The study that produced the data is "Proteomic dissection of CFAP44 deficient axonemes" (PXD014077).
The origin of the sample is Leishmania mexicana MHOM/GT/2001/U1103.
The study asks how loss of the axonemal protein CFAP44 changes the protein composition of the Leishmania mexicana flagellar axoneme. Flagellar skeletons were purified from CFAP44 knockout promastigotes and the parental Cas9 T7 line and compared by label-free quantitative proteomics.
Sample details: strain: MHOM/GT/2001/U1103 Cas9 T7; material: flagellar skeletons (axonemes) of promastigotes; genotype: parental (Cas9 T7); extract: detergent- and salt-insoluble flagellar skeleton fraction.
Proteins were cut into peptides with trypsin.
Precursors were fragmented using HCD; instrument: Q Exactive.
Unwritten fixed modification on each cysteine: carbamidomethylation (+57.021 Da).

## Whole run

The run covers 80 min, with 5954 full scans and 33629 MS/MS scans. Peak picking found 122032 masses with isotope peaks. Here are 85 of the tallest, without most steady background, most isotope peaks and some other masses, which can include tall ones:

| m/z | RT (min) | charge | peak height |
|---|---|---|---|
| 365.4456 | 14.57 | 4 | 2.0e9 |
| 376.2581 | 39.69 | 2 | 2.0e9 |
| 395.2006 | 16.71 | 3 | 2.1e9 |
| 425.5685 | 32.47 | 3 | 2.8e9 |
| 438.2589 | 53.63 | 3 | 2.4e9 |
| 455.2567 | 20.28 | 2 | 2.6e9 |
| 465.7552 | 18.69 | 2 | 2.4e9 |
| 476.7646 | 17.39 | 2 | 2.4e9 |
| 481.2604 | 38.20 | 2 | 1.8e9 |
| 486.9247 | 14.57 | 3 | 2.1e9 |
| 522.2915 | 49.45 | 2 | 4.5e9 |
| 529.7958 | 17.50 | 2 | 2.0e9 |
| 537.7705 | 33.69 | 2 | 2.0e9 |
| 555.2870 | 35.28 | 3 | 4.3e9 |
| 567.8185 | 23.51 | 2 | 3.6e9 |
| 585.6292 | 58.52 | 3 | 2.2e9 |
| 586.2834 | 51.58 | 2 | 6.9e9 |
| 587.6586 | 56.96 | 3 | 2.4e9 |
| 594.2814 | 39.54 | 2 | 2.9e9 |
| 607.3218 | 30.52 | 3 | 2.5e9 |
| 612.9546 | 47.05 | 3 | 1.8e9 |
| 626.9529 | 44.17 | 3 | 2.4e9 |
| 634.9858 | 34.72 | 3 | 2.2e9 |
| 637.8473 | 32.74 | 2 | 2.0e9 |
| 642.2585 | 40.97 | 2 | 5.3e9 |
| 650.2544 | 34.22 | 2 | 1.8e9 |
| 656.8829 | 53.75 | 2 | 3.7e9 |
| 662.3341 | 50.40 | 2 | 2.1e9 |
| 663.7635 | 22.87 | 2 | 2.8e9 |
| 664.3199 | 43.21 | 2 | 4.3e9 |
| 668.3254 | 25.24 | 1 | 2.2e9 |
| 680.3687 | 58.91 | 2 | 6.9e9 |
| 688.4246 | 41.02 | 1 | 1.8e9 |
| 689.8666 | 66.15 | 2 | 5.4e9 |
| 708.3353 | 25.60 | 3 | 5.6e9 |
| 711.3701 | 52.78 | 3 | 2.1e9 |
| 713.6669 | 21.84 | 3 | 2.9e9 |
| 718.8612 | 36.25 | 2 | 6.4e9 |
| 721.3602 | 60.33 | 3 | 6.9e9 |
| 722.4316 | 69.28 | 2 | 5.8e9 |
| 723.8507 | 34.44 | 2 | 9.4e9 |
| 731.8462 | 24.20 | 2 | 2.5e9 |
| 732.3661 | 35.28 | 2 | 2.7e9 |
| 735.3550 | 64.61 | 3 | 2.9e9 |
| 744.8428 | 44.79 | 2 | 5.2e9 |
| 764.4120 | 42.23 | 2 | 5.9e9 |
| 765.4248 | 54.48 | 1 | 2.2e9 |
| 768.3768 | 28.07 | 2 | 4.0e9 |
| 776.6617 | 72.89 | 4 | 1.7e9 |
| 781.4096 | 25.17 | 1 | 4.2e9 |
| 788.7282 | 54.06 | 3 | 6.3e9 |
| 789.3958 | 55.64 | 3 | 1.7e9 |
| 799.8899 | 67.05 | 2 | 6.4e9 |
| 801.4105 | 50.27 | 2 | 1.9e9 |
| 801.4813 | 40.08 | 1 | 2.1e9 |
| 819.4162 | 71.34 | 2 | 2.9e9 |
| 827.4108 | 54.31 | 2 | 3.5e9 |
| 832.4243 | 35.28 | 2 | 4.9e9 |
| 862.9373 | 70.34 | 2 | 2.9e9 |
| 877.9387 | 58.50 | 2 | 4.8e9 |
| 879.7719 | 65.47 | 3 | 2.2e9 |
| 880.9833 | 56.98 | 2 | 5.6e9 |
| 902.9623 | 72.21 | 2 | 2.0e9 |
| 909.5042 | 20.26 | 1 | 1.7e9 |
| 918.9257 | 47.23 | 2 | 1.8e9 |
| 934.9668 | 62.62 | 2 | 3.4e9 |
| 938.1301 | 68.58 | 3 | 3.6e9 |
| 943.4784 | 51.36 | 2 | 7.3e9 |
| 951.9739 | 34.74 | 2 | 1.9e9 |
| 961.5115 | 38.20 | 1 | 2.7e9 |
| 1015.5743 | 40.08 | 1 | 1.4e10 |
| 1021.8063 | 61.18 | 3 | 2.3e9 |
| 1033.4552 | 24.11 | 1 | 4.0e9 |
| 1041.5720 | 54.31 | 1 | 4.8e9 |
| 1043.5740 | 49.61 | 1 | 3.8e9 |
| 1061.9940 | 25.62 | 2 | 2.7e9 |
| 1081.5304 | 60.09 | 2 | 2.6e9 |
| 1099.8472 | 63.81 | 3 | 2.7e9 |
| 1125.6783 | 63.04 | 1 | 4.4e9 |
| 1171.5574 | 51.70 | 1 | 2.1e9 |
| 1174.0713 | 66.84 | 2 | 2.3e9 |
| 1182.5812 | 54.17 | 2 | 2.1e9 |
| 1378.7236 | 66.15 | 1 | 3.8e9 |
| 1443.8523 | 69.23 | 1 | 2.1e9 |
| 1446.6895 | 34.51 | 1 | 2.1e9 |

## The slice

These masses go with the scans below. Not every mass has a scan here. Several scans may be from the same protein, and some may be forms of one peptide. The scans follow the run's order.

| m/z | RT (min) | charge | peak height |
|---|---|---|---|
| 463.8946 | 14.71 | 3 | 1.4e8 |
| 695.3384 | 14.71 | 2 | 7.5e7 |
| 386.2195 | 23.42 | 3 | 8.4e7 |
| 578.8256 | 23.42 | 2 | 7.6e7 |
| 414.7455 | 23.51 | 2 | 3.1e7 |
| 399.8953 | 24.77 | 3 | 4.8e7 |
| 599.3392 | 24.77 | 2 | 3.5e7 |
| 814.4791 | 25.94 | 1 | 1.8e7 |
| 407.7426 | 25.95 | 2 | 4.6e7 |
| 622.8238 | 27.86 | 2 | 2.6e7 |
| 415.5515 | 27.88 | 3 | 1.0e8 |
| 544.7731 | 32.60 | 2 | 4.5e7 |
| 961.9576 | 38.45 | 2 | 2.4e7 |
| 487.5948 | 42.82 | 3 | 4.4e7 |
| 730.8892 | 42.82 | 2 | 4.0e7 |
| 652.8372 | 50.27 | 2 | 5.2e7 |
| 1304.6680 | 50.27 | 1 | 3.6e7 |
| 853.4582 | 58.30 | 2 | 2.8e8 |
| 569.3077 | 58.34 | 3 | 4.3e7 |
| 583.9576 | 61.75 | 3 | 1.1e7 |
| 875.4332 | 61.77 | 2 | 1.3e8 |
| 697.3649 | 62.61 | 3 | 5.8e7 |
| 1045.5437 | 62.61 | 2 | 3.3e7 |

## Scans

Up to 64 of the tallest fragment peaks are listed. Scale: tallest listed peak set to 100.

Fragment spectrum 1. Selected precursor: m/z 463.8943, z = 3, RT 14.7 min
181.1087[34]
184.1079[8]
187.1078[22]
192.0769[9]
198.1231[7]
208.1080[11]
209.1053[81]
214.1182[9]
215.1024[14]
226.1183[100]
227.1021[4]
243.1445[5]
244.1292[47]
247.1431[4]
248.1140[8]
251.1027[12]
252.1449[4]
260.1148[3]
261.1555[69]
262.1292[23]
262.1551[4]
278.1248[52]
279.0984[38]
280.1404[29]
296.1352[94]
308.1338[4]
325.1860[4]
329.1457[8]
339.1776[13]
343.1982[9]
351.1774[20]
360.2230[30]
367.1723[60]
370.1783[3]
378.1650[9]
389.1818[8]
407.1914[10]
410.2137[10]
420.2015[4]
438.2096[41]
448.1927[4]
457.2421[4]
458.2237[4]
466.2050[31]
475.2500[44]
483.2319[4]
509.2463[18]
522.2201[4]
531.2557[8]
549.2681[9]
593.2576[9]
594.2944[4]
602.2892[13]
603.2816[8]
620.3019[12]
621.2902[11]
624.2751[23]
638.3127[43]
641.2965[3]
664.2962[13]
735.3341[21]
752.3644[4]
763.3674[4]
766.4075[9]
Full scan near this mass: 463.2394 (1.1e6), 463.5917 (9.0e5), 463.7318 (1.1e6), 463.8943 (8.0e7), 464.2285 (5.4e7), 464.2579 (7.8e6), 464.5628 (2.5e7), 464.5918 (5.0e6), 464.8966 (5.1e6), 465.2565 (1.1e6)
Top candidate: SAHAAADKYDVNK
Confidence in the match: 90%
Source protein: 40S ribosomal protein S8 (LMXM_24_2070, E9AX53)
Peak annotations: internal AH-CO = 181.1087, internal DV-CO = 187.1078, internal AH = 209.1053, internal VN = 214.1182, internal DV = 215.1024, y2-H2O = 243.1445, y2-NH3 = 244.1292, internal YD-CO = 251.1027, y2 = 261.1555, b3-H2O = 278.1248, internal YD = 279.0984, internal AHA = 280.1404, b3 = 296.1352, internal DVN = 329.1457, a4 = 339.1776, y3-NH3 = 343.1982, internal AHAA = 351.1774, y3 = 360.2230, b4 = 367.1723, internal YDV = 378.1650, internal DKY = 407.1914, a5 = 410.2137, b5-H2O = 420.2015, b5 = 438.2096, y4-H2O = 457.2421, b9(2+) = 458.2237, y4 = 475.2500, b6 = 509.2463, internal DKYD = 522.2201, y5-H2O = 620.3019, y5-NH3 = 621.2902, b7 = 624.2751, y5 = 638.3127, b8-NH3 = 735.3341, b8 = 752.3644, y6 = 766.4075

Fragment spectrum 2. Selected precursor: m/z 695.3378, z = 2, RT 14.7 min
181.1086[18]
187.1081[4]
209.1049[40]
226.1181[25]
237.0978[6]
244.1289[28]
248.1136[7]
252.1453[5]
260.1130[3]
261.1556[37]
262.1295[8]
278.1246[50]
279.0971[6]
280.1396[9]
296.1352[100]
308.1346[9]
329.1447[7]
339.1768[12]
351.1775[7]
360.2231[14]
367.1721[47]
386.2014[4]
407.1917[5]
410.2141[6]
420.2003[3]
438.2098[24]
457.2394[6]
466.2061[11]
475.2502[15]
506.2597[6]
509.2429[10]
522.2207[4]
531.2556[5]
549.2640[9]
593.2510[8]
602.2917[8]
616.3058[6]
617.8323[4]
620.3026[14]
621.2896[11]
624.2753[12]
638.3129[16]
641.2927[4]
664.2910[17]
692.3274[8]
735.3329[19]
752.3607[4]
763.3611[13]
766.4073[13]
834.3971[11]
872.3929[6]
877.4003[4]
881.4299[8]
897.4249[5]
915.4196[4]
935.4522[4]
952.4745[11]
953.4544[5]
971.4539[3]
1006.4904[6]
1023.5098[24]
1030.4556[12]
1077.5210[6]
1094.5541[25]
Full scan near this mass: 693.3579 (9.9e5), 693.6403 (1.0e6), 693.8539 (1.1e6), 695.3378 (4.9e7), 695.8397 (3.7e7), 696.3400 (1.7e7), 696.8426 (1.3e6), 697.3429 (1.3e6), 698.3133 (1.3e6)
Same neutral mass as scan 1, in a different charge state and at about the same time. Recurring here: that scan's b6, b7, b8, y2, y3, y4, y5 and y6.
Top candidate: SAHAAADKYDVNK
Confidence in the match: 90%
Source protein: 40S ribosomal protein S8 (LMXM_24_2070, E9AX53)
Peak annotations: internal AH-CO = 181.1086, internal AH = 209.1049, y2-NH3 = 244.1289, y2 = 261.1556, b3-H2O = 278.1246, internal YD = 279.0971, internal AHA = 280.1396, b3 = 296.1352, internal DVN = 329.1447, a4 = 339.1768, internal AHAA = 351.1775, y3 = 360.2231, b4 = 367.1721, internal AADK = 386.2014, internal DKY = 407.1917, a5 = 410.2141, b5-H2O = 420.2003, b5 = 438.2098, y4-H2O = 457.2394, y4 = 475.2502, internal KYDV = 506.2597, b6 = 509.2429, internal DKYD = 522.2207, y11(2+) = 616.3058, y5-H2O = 620.3026, y5-NH3 = 621.2896, b7 = 624.2753, y5 = 638.3129, b8 = 752.3607, y6 = 766.4073, y7 = 881.4299, b9-H2O = 897.4249, y8-NH3 = 935.4522, y8 = 952.4745, y9-NH3 = 1006.4904, y9 = 1023.5098, b10 = 1030.4556, y10-NH3 = 1077.5210, y10 = 1094.5541

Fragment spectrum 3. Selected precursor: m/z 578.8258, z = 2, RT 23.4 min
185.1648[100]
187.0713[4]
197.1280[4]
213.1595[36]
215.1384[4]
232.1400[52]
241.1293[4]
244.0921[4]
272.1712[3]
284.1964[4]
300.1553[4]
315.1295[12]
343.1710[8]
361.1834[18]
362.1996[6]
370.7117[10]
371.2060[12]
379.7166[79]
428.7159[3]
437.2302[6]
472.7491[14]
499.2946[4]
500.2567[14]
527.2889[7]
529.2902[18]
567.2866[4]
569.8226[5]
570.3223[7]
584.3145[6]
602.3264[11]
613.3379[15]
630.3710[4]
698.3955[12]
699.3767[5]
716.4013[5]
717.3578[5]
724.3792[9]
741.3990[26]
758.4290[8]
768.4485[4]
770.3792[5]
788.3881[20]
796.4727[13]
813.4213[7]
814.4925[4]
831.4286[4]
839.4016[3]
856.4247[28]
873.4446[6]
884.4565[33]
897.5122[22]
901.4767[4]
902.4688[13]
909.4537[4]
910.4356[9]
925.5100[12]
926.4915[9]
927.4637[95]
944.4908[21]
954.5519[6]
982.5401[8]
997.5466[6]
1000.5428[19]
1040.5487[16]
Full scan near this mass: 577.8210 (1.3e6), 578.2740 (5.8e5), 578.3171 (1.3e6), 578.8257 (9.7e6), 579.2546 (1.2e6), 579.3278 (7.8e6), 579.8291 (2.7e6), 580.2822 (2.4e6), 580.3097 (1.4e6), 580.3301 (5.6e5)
Top candidate: VIADQLREGR
Confidence in the match: 99%
Source protein: 40S ribosomal protein S8 (LMXM_24_2070, E9AX53)
Peak annotations: a2 = 185.1648, internal AD = 187.0713, b2 = 213.1595, y2 = 232.1400, internal DQ = 244.0921, b3 = 284.1964, internal IAD = 300.1553, internal ADQ = 315.1295, y3-H2O = 343.1710, y3 = 361.1834, y6-H2O(2+) = 370.7117, y6-NH3(2+) = 371.2060, y6(2+) = 379.7166, y7-NH3(2+) = 428.7159, y7(2+) = 437.2302, y8(2+) = 472.7491, y4-NH3 = 500.2567, b5 = 527.2889, y9(2+) = 529.2902, parent-H2O(2+) = 569.8226, parent-H2O(2+) M+1 = 570.3223, y5-NH3 = 613.3379, y5 = 630.3710, y6-NH3 = 741.3990, y6 = 758.4290, b7 = 796.4727, y7-NH3 = 856.4247, y7 = 873.4446, a8 = 897.5122, b8 = 925.5100, y8-NH3 = 927.4637, y8 = 944.4908, b9 = 982.5401, y9-NH3 = 1040.5487

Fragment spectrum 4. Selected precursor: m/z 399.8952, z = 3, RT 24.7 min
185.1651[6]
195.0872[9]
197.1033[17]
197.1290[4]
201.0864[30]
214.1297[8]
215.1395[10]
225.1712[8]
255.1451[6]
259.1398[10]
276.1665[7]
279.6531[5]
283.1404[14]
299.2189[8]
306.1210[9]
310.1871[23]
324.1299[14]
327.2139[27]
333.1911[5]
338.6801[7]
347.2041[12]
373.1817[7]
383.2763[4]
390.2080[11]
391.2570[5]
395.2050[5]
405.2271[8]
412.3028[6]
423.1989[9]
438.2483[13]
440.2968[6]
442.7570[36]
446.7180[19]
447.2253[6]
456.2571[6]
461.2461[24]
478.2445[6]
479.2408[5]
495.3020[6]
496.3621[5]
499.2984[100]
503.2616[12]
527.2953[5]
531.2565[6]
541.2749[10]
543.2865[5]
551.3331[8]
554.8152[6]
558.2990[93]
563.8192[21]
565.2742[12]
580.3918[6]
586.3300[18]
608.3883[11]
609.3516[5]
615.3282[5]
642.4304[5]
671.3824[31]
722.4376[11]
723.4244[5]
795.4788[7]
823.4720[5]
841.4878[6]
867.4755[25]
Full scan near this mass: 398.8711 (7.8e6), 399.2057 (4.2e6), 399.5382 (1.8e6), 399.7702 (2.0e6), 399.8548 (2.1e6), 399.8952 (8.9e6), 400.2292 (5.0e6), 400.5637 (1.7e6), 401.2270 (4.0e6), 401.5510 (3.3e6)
Top candidate: AELGRLPANTR
Confidence in the match: 99%
Source protein: 40S ribosomal protein S8 (LMXM_24_2070, E9AX53)
Peak annotations: b2 = 201.0864, internal GR = 214.1297, b5-H2O(2+) = 255.1451, y2-NH3 = 259.1398, y2 = 276.1665, y5(2+) = 279.6531, internal PAN = 283.1404, internal LGR = 327.2139, y3-NH3 = 373.1817, y3 = 390.2080, internal LGRL = 440.2968, y8(2+) = 442.7570, internal ELGR = 456.2571, y4 = 461.2461, y9(2+) = 499.2984, b5 = 527.2953, y5-NH3 = 541.2749, y10-H2O(2+) = 554.8152, y5 = 558.2990, y10(2+) = 563.8192, y6 = 671.3824, y8-NH3 = 867.4755
Looks chimeric with: KAEAMVSMATR (3+, m/z 398.87): y3 = 347.2041, y4 = 478.2445, b5 = 531.2565, y5 = 565.2742

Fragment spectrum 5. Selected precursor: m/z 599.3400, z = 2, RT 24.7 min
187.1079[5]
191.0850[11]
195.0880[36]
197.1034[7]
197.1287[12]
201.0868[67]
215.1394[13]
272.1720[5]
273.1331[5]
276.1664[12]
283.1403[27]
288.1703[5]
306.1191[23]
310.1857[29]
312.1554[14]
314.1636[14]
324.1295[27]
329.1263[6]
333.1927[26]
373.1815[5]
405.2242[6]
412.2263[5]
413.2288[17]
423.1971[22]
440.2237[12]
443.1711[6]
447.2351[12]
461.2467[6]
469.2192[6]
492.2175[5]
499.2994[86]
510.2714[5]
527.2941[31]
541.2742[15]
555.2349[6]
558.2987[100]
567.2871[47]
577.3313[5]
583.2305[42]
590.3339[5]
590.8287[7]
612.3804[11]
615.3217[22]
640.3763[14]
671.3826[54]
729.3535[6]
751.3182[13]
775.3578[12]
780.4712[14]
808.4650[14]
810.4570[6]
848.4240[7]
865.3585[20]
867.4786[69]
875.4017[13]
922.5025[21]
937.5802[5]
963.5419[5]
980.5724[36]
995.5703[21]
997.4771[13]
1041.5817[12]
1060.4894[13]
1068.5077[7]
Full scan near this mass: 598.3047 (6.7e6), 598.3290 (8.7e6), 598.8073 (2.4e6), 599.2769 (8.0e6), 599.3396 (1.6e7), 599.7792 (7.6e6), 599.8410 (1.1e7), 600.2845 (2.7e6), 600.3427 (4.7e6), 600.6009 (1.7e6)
The same neutral mass as scan 4, in a different charge state and at about the same time. Recurring here: that scan's b2, b5, y2, y4, y5, y6 and y9(2+).
Top candidate: AELGRLPANTR
Confidence in the match: 99%
Source protein: 40S ribosomal protein S8 (LMXM_24_2070, E9AX53)
Peak annotations: b2 = 201.0868, y2 = 276.1664, internal PAN = 283.1403, y3-NH3 = 373.1815, y4 = 461.2467, y9(2+) = 499.2994, b5-NH3 = 510.2714, b5 = 527.2941, y5-NH3 = 541.2742, y5 = 558.2987, parent-H2O(2+) = 590.3339, parent-NH3(2+) = 590.8287, a6 = 612.3804, b6 = 640.3763, y6 = 671.3826, a8 = 780.4712, b8 = 808.4650, y7-NH3 = 810.4570, y8-NH3 = 867.4786, b9 = 922.5025
Looks chimeric with: HGEVCPANWK (2+, m/z 599.28): b2 = 195.0880, b3 = 324.1295, y2 = 333.1927, b4 = 423.1971, y3 = 447.2351, b5 = 583.2305, y5 = 615.3217, b7 = 751.3182, y6 = 775.3578, b8 = 865.3585, y9 = 1060.4894

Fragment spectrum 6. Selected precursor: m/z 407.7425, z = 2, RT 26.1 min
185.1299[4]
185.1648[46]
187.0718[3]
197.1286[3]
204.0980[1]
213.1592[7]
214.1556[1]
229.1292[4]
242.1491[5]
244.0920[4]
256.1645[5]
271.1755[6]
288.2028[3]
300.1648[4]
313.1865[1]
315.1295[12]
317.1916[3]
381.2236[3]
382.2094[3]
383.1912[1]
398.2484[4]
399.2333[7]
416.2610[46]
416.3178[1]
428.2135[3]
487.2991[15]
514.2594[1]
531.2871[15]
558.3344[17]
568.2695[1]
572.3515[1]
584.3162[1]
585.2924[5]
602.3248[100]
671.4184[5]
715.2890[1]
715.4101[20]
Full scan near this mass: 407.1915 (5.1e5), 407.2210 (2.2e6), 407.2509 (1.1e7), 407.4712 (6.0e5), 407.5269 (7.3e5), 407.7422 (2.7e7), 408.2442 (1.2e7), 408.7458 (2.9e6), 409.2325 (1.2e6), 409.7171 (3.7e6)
Compared with scan 3, the neutral mass is about 342.17 Da lighter. Recurring here: scan 3's b2. Shifted by that mass: that scan's y5 to 288.2028 (y2 here), y6 to 416.2610 (y3 here), y7 to 531.2871 (y4 here), y8 to 602.3248 (y5 here).
Top candidate: VIADQLR
Confidence in the match: 99%
Source protein: 40S ribosomal protein S8 (LMXM_24_2070, E9AX53)
Peak annotations: internal IA = 185.1299, a2 = 185.1648, internal AD = 187.0718, b2 = 213.1592, internal QL-CO = 214.1556, internal QL = 242.1491, internal DQ = 244.0920, y2-NH3 = 271.1755, y2 = 288.2028, internal ADQ = 315.1295, y3-H2O = 398.2484, parent-NH3(2+) = 399.2333, y3 = 416.2610, internal IADQ = 428.2135, y4-NH3 = 514.2594, y4 = 531.2871, y5-H2O = 584.3162, y5-NH3 = 585.2924, y5 = 602.3248, y6 = 715.4101

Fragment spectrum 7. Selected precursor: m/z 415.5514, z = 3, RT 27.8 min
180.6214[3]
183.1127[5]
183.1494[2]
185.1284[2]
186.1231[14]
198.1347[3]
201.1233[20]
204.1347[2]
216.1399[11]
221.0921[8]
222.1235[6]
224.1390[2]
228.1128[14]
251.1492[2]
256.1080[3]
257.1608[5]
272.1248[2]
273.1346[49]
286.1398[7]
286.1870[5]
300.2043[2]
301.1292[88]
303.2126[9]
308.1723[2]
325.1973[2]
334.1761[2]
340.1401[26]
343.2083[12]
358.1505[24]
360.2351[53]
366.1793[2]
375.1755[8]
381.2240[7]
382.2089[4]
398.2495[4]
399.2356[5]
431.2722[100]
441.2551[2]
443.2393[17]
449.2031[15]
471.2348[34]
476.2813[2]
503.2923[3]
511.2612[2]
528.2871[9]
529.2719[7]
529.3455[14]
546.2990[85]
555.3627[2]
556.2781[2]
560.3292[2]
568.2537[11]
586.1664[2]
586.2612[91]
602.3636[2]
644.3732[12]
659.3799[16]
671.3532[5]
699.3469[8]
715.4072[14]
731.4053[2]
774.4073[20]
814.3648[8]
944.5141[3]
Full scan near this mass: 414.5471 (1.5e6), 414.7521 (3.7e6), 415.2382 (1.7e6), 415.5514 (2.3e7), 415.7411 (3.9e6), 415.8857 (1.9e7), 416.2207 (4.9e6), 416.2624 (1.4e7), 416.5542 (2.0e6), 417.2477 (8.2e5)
Top candidate: HYGIDLDAGKR
Confidence in the match: 99%
Source protein: 40S ribosomal protein S8 (LMXM_24_2070, E9AX53)
Peak annotations: y3(2+) = 180.6214, internal GK = 186.1231, y4(2+) = 216.1399, internal YG = 221.0921, internal AGK = 257.1608, a2 = 273.1346, internal GID = 286.1398, y2-NH3 = 286.1870, b2 = 301.1292, y2 = 303.2126, internal YGI = 334.1761, b3-H2O = 340.1401, y3-NH3 = 343.2083, b3 = 358.1505, y3 = 360.2351, y4 = 431.2722, a4 = 443.2393, internal YGID = 449.2031, b4 = 471.2348, y5-H2O = 528.2871, y5-NH3 = 529.2719, y5 = 546.2990, b5-H2O = 568.2537, b5 = 586.2612, y6 = 659.3799, a6 = 671.3532, b6 = 699.3469, y7 = 774.4073, b7 = 814.3648, y9 = 944.5141

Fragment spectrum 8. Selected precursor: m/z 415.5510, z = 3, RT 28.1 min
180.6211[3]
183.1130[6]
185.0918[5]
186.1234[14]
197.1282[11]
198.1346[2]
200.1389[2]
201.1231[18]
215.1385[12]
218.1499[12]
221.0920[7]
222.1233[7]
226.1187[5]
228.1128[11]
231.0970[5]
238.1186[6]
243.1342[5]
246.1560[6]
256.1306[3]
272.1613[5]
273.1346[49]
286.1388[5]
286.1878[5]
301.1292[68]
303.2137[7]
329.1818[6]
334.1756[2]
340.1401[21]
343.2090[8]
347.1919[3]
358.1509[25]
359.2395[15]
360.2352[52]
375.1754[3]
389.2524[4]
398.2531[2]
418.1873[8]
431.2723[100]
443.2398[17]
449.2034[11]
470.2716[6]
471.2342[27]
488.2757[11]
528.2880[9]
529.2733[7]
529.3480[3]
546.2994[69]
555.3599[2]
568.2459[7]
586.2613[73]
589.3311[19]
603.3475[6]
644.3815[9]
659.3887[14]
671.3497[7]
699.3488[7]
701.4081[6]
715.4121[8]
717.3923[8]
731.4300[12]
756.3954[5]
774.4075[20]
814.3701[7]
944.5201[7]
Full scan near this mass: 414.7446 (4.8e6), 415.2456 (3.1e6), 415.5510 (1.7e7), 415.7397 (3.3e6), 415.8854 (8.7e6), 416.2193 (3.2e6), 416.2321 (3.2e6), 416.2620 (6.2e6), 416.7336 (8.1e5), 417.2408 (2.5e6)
Same precursor as scan 7 and at about the same time. The peaks in common include scan 7's y2, y3, y3(2+), y4, y5, y6, y7 and y9.
Top candidate: HYGIDLDAGKR
Confidence in the match: 99%
Source protein: 40S ribosomal protein S8 (LMXM_24_2070, E9AX53)
Peak annotations: y3(2+) = 180.6211, internal GK = 186.1234, internal YG = 221.0920, a2 = 273.1346, internal GID = 286.1388, y2-NH3 = 286.1878, b2 = 301.1292, y2 = 303.2137, internal YGI = 334.1756, b3-H2O = 340.1401, y3-NH3 = 343.2090, b3 = 358.1509, y3 = 360.2352, y4 = 431.2723, a4 = 443.2398, internal YGID = 449.2034, b4 = 471.2342, y5-H2O = 528.2880, y5-NH3 = 529.2733, y5 = 546.2994, b5-H2O = 568.2459, b5 = 586.2613, y6 = 659.3887, a6 = 671.3497, b6 = 699.3488, y7-H2O = 756.3954, y7 = 774.4075, b7 = 814.3701, y9 = 944.5201

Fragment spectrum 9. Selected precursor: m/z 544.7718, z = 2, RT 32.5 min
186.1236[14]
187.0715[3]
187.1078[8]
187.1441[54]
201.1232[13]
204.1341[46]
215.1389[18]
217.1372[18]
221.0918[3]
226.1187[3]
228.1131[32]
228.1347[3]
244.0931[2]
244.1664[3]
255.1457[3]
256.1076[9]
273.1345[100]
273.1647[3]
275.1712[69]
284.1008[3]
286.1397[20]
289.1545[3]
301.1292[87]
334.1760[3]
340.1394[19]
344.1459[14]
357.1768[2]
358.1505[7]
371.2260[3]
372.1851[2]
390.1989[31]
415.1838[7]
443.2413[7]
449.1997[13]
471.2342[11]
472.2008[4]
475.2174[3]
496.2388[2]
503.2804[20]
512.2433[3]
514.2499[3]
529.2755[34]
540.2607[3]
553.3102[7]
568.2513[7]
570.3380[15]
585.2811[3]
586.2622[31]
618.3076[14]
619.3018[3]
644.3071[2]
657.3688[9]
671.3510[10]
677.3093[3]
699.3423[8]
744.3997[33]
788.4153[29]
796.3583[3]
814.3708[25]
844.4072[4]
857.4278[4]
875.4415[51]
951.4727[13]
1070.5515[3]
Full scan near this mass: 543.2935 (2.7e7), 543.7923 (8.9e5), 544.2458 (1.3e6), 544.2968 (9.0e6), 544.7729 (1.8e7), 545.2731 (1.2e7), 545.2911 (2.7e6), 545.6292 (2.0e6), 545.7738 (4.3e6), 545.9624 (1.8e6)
Relative to scan 8, this peptide measures about 156.10 Da lighter. Shared peaks include scan 8's b2, b3, b4, b5, b6 and b7. Shifted by that mass: scan 8's y3 to 204.1341 (y2 here), y4 to 275.1712 (y3 here), y5 to 390.1989 (y4 here), y6 to 503.2804 (y5 here), y7 to 618.3076 (y6 here).
Top candidate: HYGIDLDAGK
Confidence in the match: 99%
Source protein: 40S ribosomal protein S8 (LMXM_24_2070, E9AX53)
Peak annotations: y2-H2O = 186.1236, internal DA = 187.0715, y2-NH3 = 187.1078, y2 = 204.1341, internal YG = 221.0918, internal DAG = 244.0931, a2 = 273.1345, y3 = 275.1712, internal GID = 286.1397, b2 = 301.1292, internal YGI = 334.1760, b3-H2O = 340.1394, internal DLD = 344.1459, internal LDAG = 357.1768, b3 = 358.1505, y4-H2O = 372.1851, y4 = 390.1989, internal DLDA = 415.1838, a4 = 443.2413, internal YGID = 449.1997, b4 = 471.2342, y5 = 503.2804, b5-H2O = 568.2513, b5 = 586.2622, y6 = 618.3076, a6 = 671.3510, b6 = 699.3423, y8 = 788.4153, b7-H2O = 796.3583, b7 = 814.3708, y9 = 951.4727

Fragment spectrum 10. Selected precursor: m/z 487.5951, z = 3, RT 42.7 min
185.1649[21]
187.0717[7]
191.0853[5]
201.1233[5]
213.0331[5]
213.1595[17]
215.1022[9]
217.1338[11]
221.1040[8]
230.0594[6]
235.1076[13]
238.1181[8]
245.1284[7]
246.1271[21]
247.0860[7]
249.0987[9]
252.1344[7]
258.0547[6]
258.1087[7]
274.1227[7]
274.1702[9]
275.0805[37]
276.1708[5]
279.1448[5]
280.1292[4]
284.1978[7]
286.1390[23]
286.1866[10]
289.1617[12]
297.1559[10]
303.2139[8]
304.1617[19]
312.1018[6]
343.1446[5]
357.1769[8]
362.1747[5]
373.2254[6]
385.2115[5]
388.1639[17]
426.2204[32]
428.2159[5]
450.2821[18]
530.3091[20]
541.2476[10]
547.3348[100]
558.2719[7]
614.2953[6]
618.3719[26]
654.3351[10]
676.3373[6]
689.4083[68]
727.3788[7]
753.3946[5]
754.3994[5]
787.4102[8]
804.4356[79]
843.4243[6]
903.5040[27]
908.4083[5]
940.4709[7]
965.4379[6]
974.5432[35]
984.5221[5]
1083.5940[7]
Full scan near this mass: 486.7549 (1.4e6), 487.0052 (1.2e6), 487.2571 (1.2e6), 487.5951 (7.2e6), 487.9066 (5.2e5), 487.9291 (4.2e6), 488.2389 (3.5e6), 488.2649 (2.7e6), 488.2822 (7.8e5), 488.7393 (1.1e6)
Top candidate: NCIVAVDAAPFKR
Confidence in the match: 99%
Source protein: 40S ribosomal protein S8 (LMXM_24_2070, E9AX53)
Peak annotations: internal IV-CO = 185.1649, internal DA = 187.0717, internal IV = 213.1595, internal VD = 215.1022, y3-NH3(2+) = 217.1338, internal PF = 245.1284, internal CI-CO = 246.1271, a2 = 247.0860, b2-NH3 = 258.0547, internal DAA = 258.1087, internal CI = 274.1227, y4(2+) = 274.1702, b2 = 275.0805, internal FK = 276.1708, internal IVA = 284.1978, internal AVD = 286.1390, y2-NH3 = 286.1866, y2 = 303.2139, internal AVDA = 357.1769, internal PFK = 373.2254, b3 = 388.1639, y3 = 450.2821, y4-NH3 = 530.3091, b5-NH3 = 541.2476, y4 = 547.3348, b5 = 558.2719, y5 = 618.3719, y6 = 689.4083, y7-NH3 = 787.4102, y7 = 804.4356, y8 = 903.5040, y9 = 974.5432

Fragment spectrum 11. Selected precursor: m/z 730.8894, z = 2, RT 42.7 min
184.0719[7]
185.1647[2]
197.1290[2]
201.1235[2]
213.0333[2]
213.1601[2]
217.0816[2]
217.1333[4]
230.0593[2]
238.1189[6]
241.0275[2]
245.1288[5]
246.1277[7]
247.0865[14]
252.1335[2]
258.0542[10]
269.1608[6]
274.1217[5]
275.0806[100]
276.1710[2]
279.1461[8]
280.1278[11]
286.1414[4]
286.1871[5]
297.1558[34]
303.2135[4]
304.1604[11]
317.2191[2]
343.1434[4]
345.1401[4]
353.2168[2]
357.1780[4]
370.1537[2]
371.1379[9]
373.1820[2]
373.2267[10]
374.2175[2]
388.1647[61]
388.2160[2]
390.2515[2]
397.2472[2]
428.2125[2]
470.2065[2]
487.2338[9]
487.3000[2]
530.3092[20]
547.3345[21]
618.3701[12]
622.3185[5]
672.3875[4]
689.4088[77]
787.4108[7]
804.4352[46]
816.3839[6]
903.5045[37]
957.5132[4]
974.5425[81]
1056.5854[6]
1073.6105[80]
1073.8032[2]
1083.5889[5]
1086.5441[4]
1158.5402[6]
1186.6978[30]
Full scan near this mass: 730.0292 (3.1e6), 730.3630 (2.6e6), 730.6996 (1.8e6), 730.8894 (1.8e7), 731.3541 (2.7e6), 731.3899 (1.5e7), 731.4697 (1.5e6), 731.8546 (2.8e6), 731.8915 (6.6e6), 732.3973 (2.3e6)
The same neutral mass as scan 10, in a different charge state and at about the same time. The peaks in common include scan 10's b3, y2, y4, y5, y6, y7, y8 and y9.
Top candidate: NCIVAVDAAPFKR
Confidence in the match: 99%
Source protein: 40S ribosomal protein S8 (LMXM_24_2070, E9AX53)
Peak annotations: internal IV-CO = 185.1647, internal IV = 213.1601, internal PF-CO = 217.1333, internal PF = 245.1288, internal CI-CO = 246.1277, a2 = 247.0865, b2-NH3 = 258.0542, internal CI = 274.1217, b2 = 275.0806, internal FK = 276.1710, internal AVD = 286.1414, y2-NH3 = 286.1871, y2 = 303.2135, internal AVDA = 357.1780, b3-H2O = 370.1537, b3-NH3 = 371.1379, b3 = 388.1647, b4-NH3 = 470.2065, b4 = 487.2338, y4-NH3 = 530.3092, y4 = 547.3345, y5 = 618.3701, y6-NH3 = 672.3875, y6 = 689.4088, y7-NH3 = 787.4108, y7 = 804.4352, y8 = 903.5045, y9-NH3 = 957.5132, y9 = 974.5425, y10-NH3 = 1056.5854, y10 = 1073.6105, y11 = 1186.6978

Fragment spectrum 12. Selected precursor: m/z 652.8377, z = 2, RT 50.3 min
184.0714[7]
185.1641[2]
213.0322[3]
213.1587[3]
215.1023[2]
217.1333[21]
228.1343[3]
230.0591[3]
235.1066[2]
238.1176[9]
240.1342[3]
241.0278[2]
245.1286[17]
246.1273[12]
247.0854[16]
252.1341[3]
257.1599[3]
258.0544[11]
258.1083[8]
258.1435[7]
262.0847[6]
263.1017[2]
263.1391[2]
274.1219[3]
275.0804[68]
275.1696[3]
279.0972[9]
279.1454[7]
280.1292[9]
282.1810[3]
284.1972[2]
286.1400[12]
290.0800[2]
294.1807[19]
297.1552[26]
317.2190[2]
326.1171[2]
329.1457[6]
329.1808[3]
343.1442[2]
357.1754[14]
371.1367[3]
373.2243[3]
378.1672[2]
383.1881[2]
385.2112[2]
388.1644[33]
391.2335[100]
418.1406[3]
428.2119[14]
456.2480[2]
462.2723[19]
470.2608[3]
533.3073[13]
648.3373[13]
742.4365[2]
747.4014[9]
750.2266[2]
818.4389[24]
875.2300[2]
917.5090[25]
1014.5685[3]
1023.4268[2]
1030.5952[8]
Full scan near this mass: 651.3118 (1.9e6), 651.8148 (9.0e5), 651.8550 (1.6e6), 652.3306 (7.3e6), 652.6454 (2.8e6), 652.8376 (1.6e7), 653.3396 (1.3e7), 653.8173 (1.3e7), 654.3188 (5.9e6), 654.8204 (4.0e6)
Against scan 10, the neutral mass is about 156.10 Da lighter. The peaks in common include that scan's b2 and b3. Shifted by that mass: that scan's y3 to 294.1807 (y2 here), y4 to 391.2335 (y3 here), y5 to 462.2723 (y4 here), y6 to 533.3073 (y5 here), y7 to 648.3373 (y6 here).
Top candidate: NCIVAVDAAPFK
Confidence in the match: 99%
Source protein: 40S ribosomal protein S8 (LMXM_24_2070, E9AX53)
Peak annotations: internal IV-CO = 185.1641, internal IV = 213.1587, internal VD = 215.1023, internal PF-CO = 217.1333, internal AAP = 240.1342, internal PF = 245.1286, internal CI-CO = 246.1273, a2 = 247.0854, b2-NH3 = 258.0544, internal DAA = 258.1083, internal CI = 274.1219, b2 = 275.0804, internal IVA = 284.1972, internal AVD = 286.1400, y2 = 294.1807, internal AVDA = 357.1754, b3-NH3 = 371.1367, y3-H2O = 373.2243, b3 = 388.1644, y3 = 391.2335, y4 = 462.2723, y5 = 533.3073, y6 = 648.3373, y7 = 747.4014, y8 = 818.4389, y9 = 917.5090, y10 = 1030.5952

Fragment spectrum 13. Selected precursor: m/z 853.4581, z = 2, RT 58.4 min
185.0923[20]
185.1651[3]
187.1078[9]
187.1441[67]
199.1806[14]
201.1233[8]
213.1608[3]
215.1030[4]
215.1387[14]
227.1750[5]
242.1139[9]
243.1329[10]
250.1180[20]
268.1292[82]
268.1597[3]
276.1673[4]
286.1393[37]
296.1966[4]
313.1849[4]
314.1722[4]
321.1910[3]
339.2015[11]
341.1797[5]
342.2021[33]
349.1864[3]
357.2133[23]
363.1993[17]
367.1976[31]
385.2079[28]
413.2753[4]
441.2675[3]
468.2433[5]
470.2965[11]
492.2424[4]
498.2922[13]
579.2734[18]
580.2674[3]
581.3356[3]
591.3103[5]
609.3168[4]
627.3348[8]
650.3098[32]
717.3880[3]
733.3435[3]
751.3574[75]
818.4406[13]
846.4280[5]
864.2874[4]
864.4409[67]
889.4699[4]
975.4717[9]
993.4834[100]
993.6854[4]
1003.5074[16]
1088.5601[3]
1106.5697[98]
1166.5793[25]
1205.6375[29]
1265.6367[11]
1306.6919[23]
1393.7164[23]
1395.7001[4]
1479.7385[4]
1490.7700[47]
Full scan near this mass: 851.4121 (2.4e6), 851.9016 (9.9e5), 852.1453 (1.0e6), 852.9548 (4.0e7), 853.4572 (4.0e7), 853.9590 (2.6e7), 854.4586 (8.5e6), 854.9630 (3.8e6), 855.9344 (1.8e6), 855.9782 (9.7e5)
Top candidate: LLDVVYNATSNELVR
Confidence in the match: 90%
Source protein: 40S ribosomal protein S8 (LMXM_24_2070, E9AX53)
Peak annotations: a2 = 199.1806, b2 = 227.1750, b3 = 342.2021, a4 = 413.2753, b4 = 441.2675, y6 = 717.3880, y7 = 818.4406, y8 = 889.4699, y9 = 1003.5074, y10 = 1166.5793, y11 = 1265.6367, y13 = 1479.7385
Looks chimeric with: TIPSTVLEITASESTR (2+, m/z 852.96): b2 = 215.1387, y2 = 276.1673, y3 = 363.1993, y4 = 492.2424, y5 = 579.2734, y6 = 650.3098, y7 = 751.3574, y8 = 864.4409, y9 = 993.4834, y10 = 1106.5697, y11 = 1205.6375, y13 = 1393.7164, y14 = 1490.7700

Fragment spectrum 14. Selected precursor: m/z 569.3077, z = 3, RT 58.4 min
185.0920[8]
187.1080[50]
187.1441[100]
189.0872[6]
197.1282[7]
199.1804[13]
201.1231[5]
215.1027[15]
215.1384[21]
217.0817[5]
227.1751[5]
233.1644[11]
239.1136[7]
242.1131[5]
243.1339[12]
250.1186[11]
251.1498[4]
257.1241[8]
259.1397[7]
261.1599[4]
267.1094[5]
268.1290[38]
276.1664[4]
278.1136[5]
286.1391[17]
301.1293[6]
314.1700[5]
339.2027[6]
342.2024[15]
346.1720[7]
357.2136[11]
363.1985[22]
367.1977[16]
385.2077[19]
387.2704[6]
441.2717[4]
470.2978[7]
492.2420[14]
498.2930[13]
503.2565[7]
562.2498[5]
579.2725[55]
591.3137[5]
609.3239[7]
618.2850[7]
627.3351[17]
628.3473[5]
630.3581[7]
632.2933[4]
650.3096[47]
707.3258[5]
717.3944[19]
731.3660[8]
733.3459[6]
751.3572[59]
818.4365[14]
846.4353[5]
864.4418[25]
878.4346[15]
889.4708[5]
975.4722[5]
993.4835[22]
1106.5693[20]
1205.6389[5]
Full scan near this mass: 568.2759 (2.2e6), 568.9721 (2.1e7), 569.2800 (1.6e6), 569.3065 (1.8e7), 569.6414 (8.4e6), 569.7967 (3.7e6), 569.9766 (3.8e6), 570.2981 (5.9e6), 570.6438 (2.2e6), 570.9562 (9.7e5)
Same neutral mass as scan 13, at another charge and at about the same time. The peaks in common include that scan's b2, b3, b4, y6, y7 and y8.
Top candidate: LLDVVYNATSNELVR
Confidence in the match: 90%
Source protein: 40S ribosomal protein S8 (LMXM_24_2070, E9AX53)
Peak annotations: a2 = 199.1804, b2 = 227.1751, b3 = 342.2024, y3 = 387.2704, b4 = 441.2717, y5 = 630.3581, y6 = 717.3944, y13-H2O(2+) = 731.3660, y7 = 818.4365, y8 = 889.4708
Looks chimeric with: TIPSTVLEITASESTR (3+, m/z 568.97): b2 = 215.1384, y2 = 276.1664, y3 = 363.1985, y4 = 492.2420, y5 = 579.2725, y6 = 650.3096, y7 = 751.3572, y8 = 864.4418, y9 = 993.4835, y10 = 1106.5693, y11 = 1205.6389

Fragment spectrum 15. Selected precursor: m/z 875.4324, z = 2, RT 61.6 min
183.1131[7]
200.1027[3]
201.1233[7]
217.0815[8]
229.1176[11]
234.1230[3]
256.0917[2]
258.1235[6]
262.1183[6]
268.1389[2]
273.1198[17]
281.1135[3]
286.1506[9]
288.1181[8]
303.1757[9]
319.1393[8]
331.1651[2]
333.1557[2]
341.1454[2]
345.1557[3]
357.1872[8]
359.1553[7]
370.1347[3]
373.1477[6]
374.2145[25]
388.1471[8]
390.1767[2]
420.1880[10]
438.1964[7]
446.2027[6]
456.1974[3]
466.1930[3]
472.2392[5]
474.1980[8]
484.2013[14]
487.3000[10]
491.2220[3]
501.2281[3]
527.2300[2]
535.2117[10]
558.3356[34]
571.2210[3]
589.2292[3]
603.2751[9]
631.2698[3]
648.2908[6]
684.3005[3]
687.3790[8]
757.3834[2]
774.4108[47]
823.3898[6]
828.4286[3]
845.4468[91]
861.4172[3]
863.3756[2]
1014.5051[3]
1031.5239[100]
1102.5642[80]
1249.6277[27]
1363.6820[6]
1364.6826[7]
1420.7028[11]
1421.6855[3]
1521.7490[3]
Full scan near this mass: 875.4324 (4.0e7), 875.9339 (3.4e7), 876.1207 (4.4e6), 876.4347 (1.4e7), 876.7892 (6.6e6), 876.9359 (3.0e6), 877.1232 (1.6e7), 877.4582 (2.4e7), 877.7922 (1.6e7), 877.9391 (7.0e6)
Top candidate: LDTGNFAWASEAIAQR
Confidence in the match: 99%
Source protein: 40S ribosomal protein S8 (LMXM_24_2070, E9AX53)
Peak annotations: internal AQ = 200.1027, a2 = 201.1233, internal DT = 217.0815, b2 = 229.1176, internal NF-CO = 234.1230, internal AW = 258.1235, internal NF = 262.1183, internal TGN = 273.1198, y2-NH3 = 286.1506, internal ASE = 288.1181, y2 = 303.1757, internal GNF = 319.1393, internal NFA = 333.1557, internal WAS = 345.1557, y3-NH3 = 357.1872, internal ASEA = 359.1553, y3 = 374.2145, internal DTGN = 388.1471, internal GNFA = 390.1767, internal TGNF = 420.1880, internal WASE = 474.1980, b5-NH3 = 484.2013, y4 = 487.3000, b5 = 501.2281, y5 = 558.3356, b6-NH3 = 631.2698, b6 = 648.2908, y6 = 687.3790, y7-NH3 = 757.3834, y7 = 774.4108, y8-NH3 = 828.4286, y8 = 845.4468, y9-NH3 = 1014.5051, y9 = 1031.5239, y10 = 1102.5642, y11 = 1249.6277, y12 = 1363.6820, y12 M+1 = 1364.6826, y13 = 1420.7028, y14 = 1521.7490

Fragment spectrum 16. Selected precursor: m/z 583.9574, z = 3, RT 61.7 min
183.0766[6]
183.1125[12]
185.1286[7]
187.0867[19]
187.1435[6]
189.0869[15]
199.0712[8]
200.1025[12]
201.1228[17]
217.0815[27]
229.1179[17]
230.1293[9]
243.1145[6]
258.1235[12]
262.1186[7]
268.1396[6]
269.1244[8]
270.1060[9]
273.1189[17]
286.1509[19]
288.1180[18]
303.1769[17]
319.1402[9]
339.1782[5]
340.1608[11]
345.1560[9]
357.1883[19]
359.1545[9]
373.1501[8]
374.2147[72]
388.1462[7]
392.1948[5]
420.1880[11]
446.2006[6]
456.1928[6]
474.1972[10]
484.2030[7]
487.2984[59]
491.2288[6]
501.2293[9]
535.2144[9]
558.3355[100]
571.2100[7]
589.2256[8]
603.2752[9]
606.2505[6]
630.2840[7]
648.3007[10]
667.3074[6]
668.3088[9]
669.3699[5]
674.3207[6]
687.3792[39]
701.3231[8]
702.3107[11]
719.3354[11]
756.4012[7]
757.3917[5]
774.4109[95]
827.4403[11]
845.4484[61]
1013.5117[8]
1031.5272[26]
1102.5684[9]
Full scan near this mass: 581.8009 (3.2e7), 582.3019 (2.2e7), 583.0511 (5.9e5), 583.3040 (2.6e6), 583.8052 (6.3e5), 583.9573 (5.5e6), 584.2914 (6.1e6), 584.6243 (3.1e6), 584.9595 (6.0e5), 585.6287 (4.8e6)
Same neutral mass as scan 15, at another charge and at about the same time. Recurring here: scan 15's y3, y4, y5, y6, y7, y8, y9 and y10.
Top candidate: LDTGNFAWASEAIAQR
Confidence in the match: 99%
Source protein: 40S ribosomal protein S8 (LMXM_24_2070, E9AX53)
Peak annotations: internal AI = 185.1286, internal DT-CO = 189.0869, internal DT-H2O = 199.0712, internal AQ = 200.1025, a2 = 201.1228, internal DT = 217.0815, b2 = 229.1179, internal AW-CO = 230.1293, internal AW = 258.1235, internal NF = 262.1186, internal ASE-H2O = 270.1060, internal TGN = 273.1189, y2-NH3 = 286.1509, internal ASE = 288.1180, y2 = 303.1769, internal GNF = 319.1402, internal WAS = 345.1560, y3-NH3 = 357.1883, internal ASEA = 359.1545, y3 = 374.2147, internal DTGN = 388.1462, internal TGNF = 420.1880, internal WASE = 474.1972, b5-NH3 = 484.2030, y4 = 487.2984, b5 = 501.2293, y5 = 558.3355, b6-H2O = 630.2840, b6 = 648.3007, y6-H2O = 669.3699, y6 = 687.3792, b7-H2O = 701.3231, b7-NH3 = 702.3107, b7 = 719.3354, y7-H2O = 756.4012, y7 = 774.4109, y8-H2O = 827.4403, y8 = 845.4484, y9-H2O = 1013.5117, y9 = 1031.5272, y10 = 1102.5684

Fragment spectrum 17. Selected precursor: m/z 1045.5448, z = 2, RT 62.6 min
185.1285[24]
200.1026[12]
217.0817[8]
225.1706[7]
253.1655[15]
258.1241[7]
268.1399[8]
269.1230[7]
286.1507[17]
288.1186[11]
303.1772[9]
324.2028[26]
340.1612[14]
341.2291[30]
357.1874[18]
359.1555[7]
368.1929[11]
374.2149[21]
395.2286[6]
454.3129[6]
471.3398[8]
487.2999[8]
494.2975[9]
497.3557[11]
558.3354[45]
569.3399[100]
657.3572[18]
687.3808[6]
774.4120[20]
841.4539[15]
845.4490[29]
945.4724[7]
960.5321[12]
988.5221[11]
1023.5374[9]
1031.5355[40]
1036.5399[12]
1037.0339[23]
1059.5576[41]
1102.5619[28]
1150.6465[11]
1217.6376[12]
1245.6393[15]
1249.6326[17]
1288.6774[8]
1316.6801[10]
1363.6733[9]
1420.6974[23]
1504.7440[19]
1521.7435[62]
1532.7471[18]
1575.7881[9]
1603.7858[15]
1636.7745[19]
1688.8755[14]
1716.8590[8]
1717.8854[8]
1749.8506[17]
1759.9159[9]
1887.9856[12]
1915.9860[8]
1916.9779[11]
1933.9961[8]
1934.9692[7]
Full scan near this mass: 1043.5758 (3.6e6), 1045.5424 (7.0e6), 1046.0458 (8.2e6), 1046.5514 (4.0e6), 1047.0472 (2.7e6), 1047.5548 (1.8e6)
Compared with scan 16, the neutral mass is about 340.22 Da heavier. Shared peaks include that scan's y3, y4, y5, y6, y7, y8, y9 and y10. Moved by the same mass: scan 16's b2 to 569.3399 (b5 here), b5 to 841.4539 (b8 here), b6 to 988.5221 (b9 here), b7 to 1059.5576 (b10 here).
Top candidate: ALRLDTGNFAWASEAIAQR
Confidence in the match: 99%
Source protein: 40S ribosomal protein S8 (LMXM_24_2070, E9AX53)
Peak annotations: b2 = 185.1285, internal AQ = 200.1026, internal DT = 217.0817, internal AW = 258.1241, y2-NH3 = 286.1507, internal ASE = 288.1186, y2 = 303.1772, b3-NH3 = 324.2028, b3 = 341.2291, y3-NH3 = 357.1874, internal ASEA = 359.1555, y3 = 374.2149, b4 = 454.3129, y4 = 487.2999, y5 = 558.3354, b5 = 569.3399, y6 = 687.3808, y7 = 774.4120, b8 = 841.4539, y8 = 845.4490, a9 = 960.5321, b9 = 988.5221, y9 = 1031.5355, parent-H2O(2+) = 1036.5399, parent-NH3(2+) = 1037.0339, b10 = 1059.5576, y10 = 1102.5619, a11 = 1217.6376, b11 = 1245.6393, y11 = 1249.6326, a12 = 1288.6774, b12 = 1316.6801, y12 = 1363.6733, y13 = 1420.6974, y14 = 1521.7435, b14 = 1532.7471, a15 = 1575.7881, b15 = 1603.7858, y15 = 1636.7745, a16 = 1688.8755, b16 = 1716.8590, y16 = 1749.8506

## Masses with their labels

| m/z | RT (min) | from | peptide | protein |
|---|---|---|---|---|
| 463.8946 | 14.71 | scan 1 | SAHAAADKYDVNK | 40S ribosomal protein S8 (E9AX53) |
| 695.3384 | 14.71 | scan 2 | SAHAAADKYDVNK | 40S ribosomal protein S8 (E9AX53) |
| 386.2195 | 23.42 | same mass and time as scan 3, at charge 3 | VIADQLREGR | 40S ribosomal protein S8 (E9AX53) |
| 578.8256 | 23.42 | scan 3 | VIADQLREGR | 40S ribosomal protein S8 (E9AX53) |
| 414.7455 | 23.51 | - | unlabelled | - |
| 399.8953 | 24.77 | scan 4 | AELGRLPANTR | 40S ribosomal protein S8 (E9AX53) |
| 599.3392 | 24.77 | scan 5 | AELGRLPANTR | 40S ribosomal protein S8 (E9AX53) |
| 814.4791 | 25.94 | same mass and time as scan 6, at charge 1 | VIADQLR | 40S ribosomal protein S8 (E9AX53) |
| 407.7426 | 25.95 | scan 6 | VIADQLR | 40S ribosomal protein S8 (E9AX53) |
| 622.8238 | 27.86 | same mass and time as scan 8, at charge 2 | HYGIDLDAGKR | 40S ribosomal protein S8 (E9AX53) |
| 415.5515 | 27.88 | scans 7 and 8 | HYGIDLDAGKR | 40S ribosomal protein S8 (E9AX53) |
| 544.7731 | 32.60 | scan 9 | HYGIDLDAGK | 40S ribosomal protein S8 (E9AX53) |
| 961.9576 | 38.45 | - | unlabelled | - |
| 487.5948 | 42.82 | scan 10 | NCIVAVDAAPFKR | 40S ribosomal protein S8 (E9AX53) |
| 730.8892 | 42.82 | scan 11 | NCIVAVDAAPFKR | 40S ribosomal protein S8 (E9AX53) |
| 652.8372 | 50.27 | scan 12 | NCIVAVDAAPFK | 40S ribosomal protein S8 (E9AX53) |
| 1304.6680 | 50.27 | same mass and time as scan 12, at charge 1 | NCIVAVDAAPFK | 40S ribosomal protein S8 (E9AX53) |
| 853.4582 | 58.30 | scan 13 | LLDVVYNATSNELVR | 40S ribosomal protein S8 (E9AX53) |
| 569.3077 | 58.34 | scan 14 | LLDVVYNATSNELVR | 40S ribosomal protein S8 (E9AX53) |
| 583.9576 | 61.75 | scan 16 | LDTGNFAWASEAIAQR | 40S ribosomal protein S8 (E9AX53) |
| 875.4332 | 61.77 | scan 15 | LDTGNFAWASEAIAQR | 40S ribosomal protein S8 (E9AX53) |
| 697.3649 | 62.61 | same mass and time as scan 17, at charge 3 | ALRLDTGNFAWASEAIAQR | 40S ribosomal protein S8 (E9AX53) |
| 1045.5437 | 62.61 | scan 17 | ALRLDTGNFAWASEAIAQR | 40S ribosomal protein S8 (E9AX53) |

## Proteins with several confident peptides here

- Scans 1, 2, 3, 4, 5, 6, 7, 8, 9, 10, 11, 12, 13, 14, 15, 16 and 17: 11 peptides of 40S ribosomal protein S8 (LMXM_24_2070, E9AX53). These scans cover residues 27-37, 57-75, 78-92, 99-111, 116-126, 141-153 and 174-183 of its 218 residues.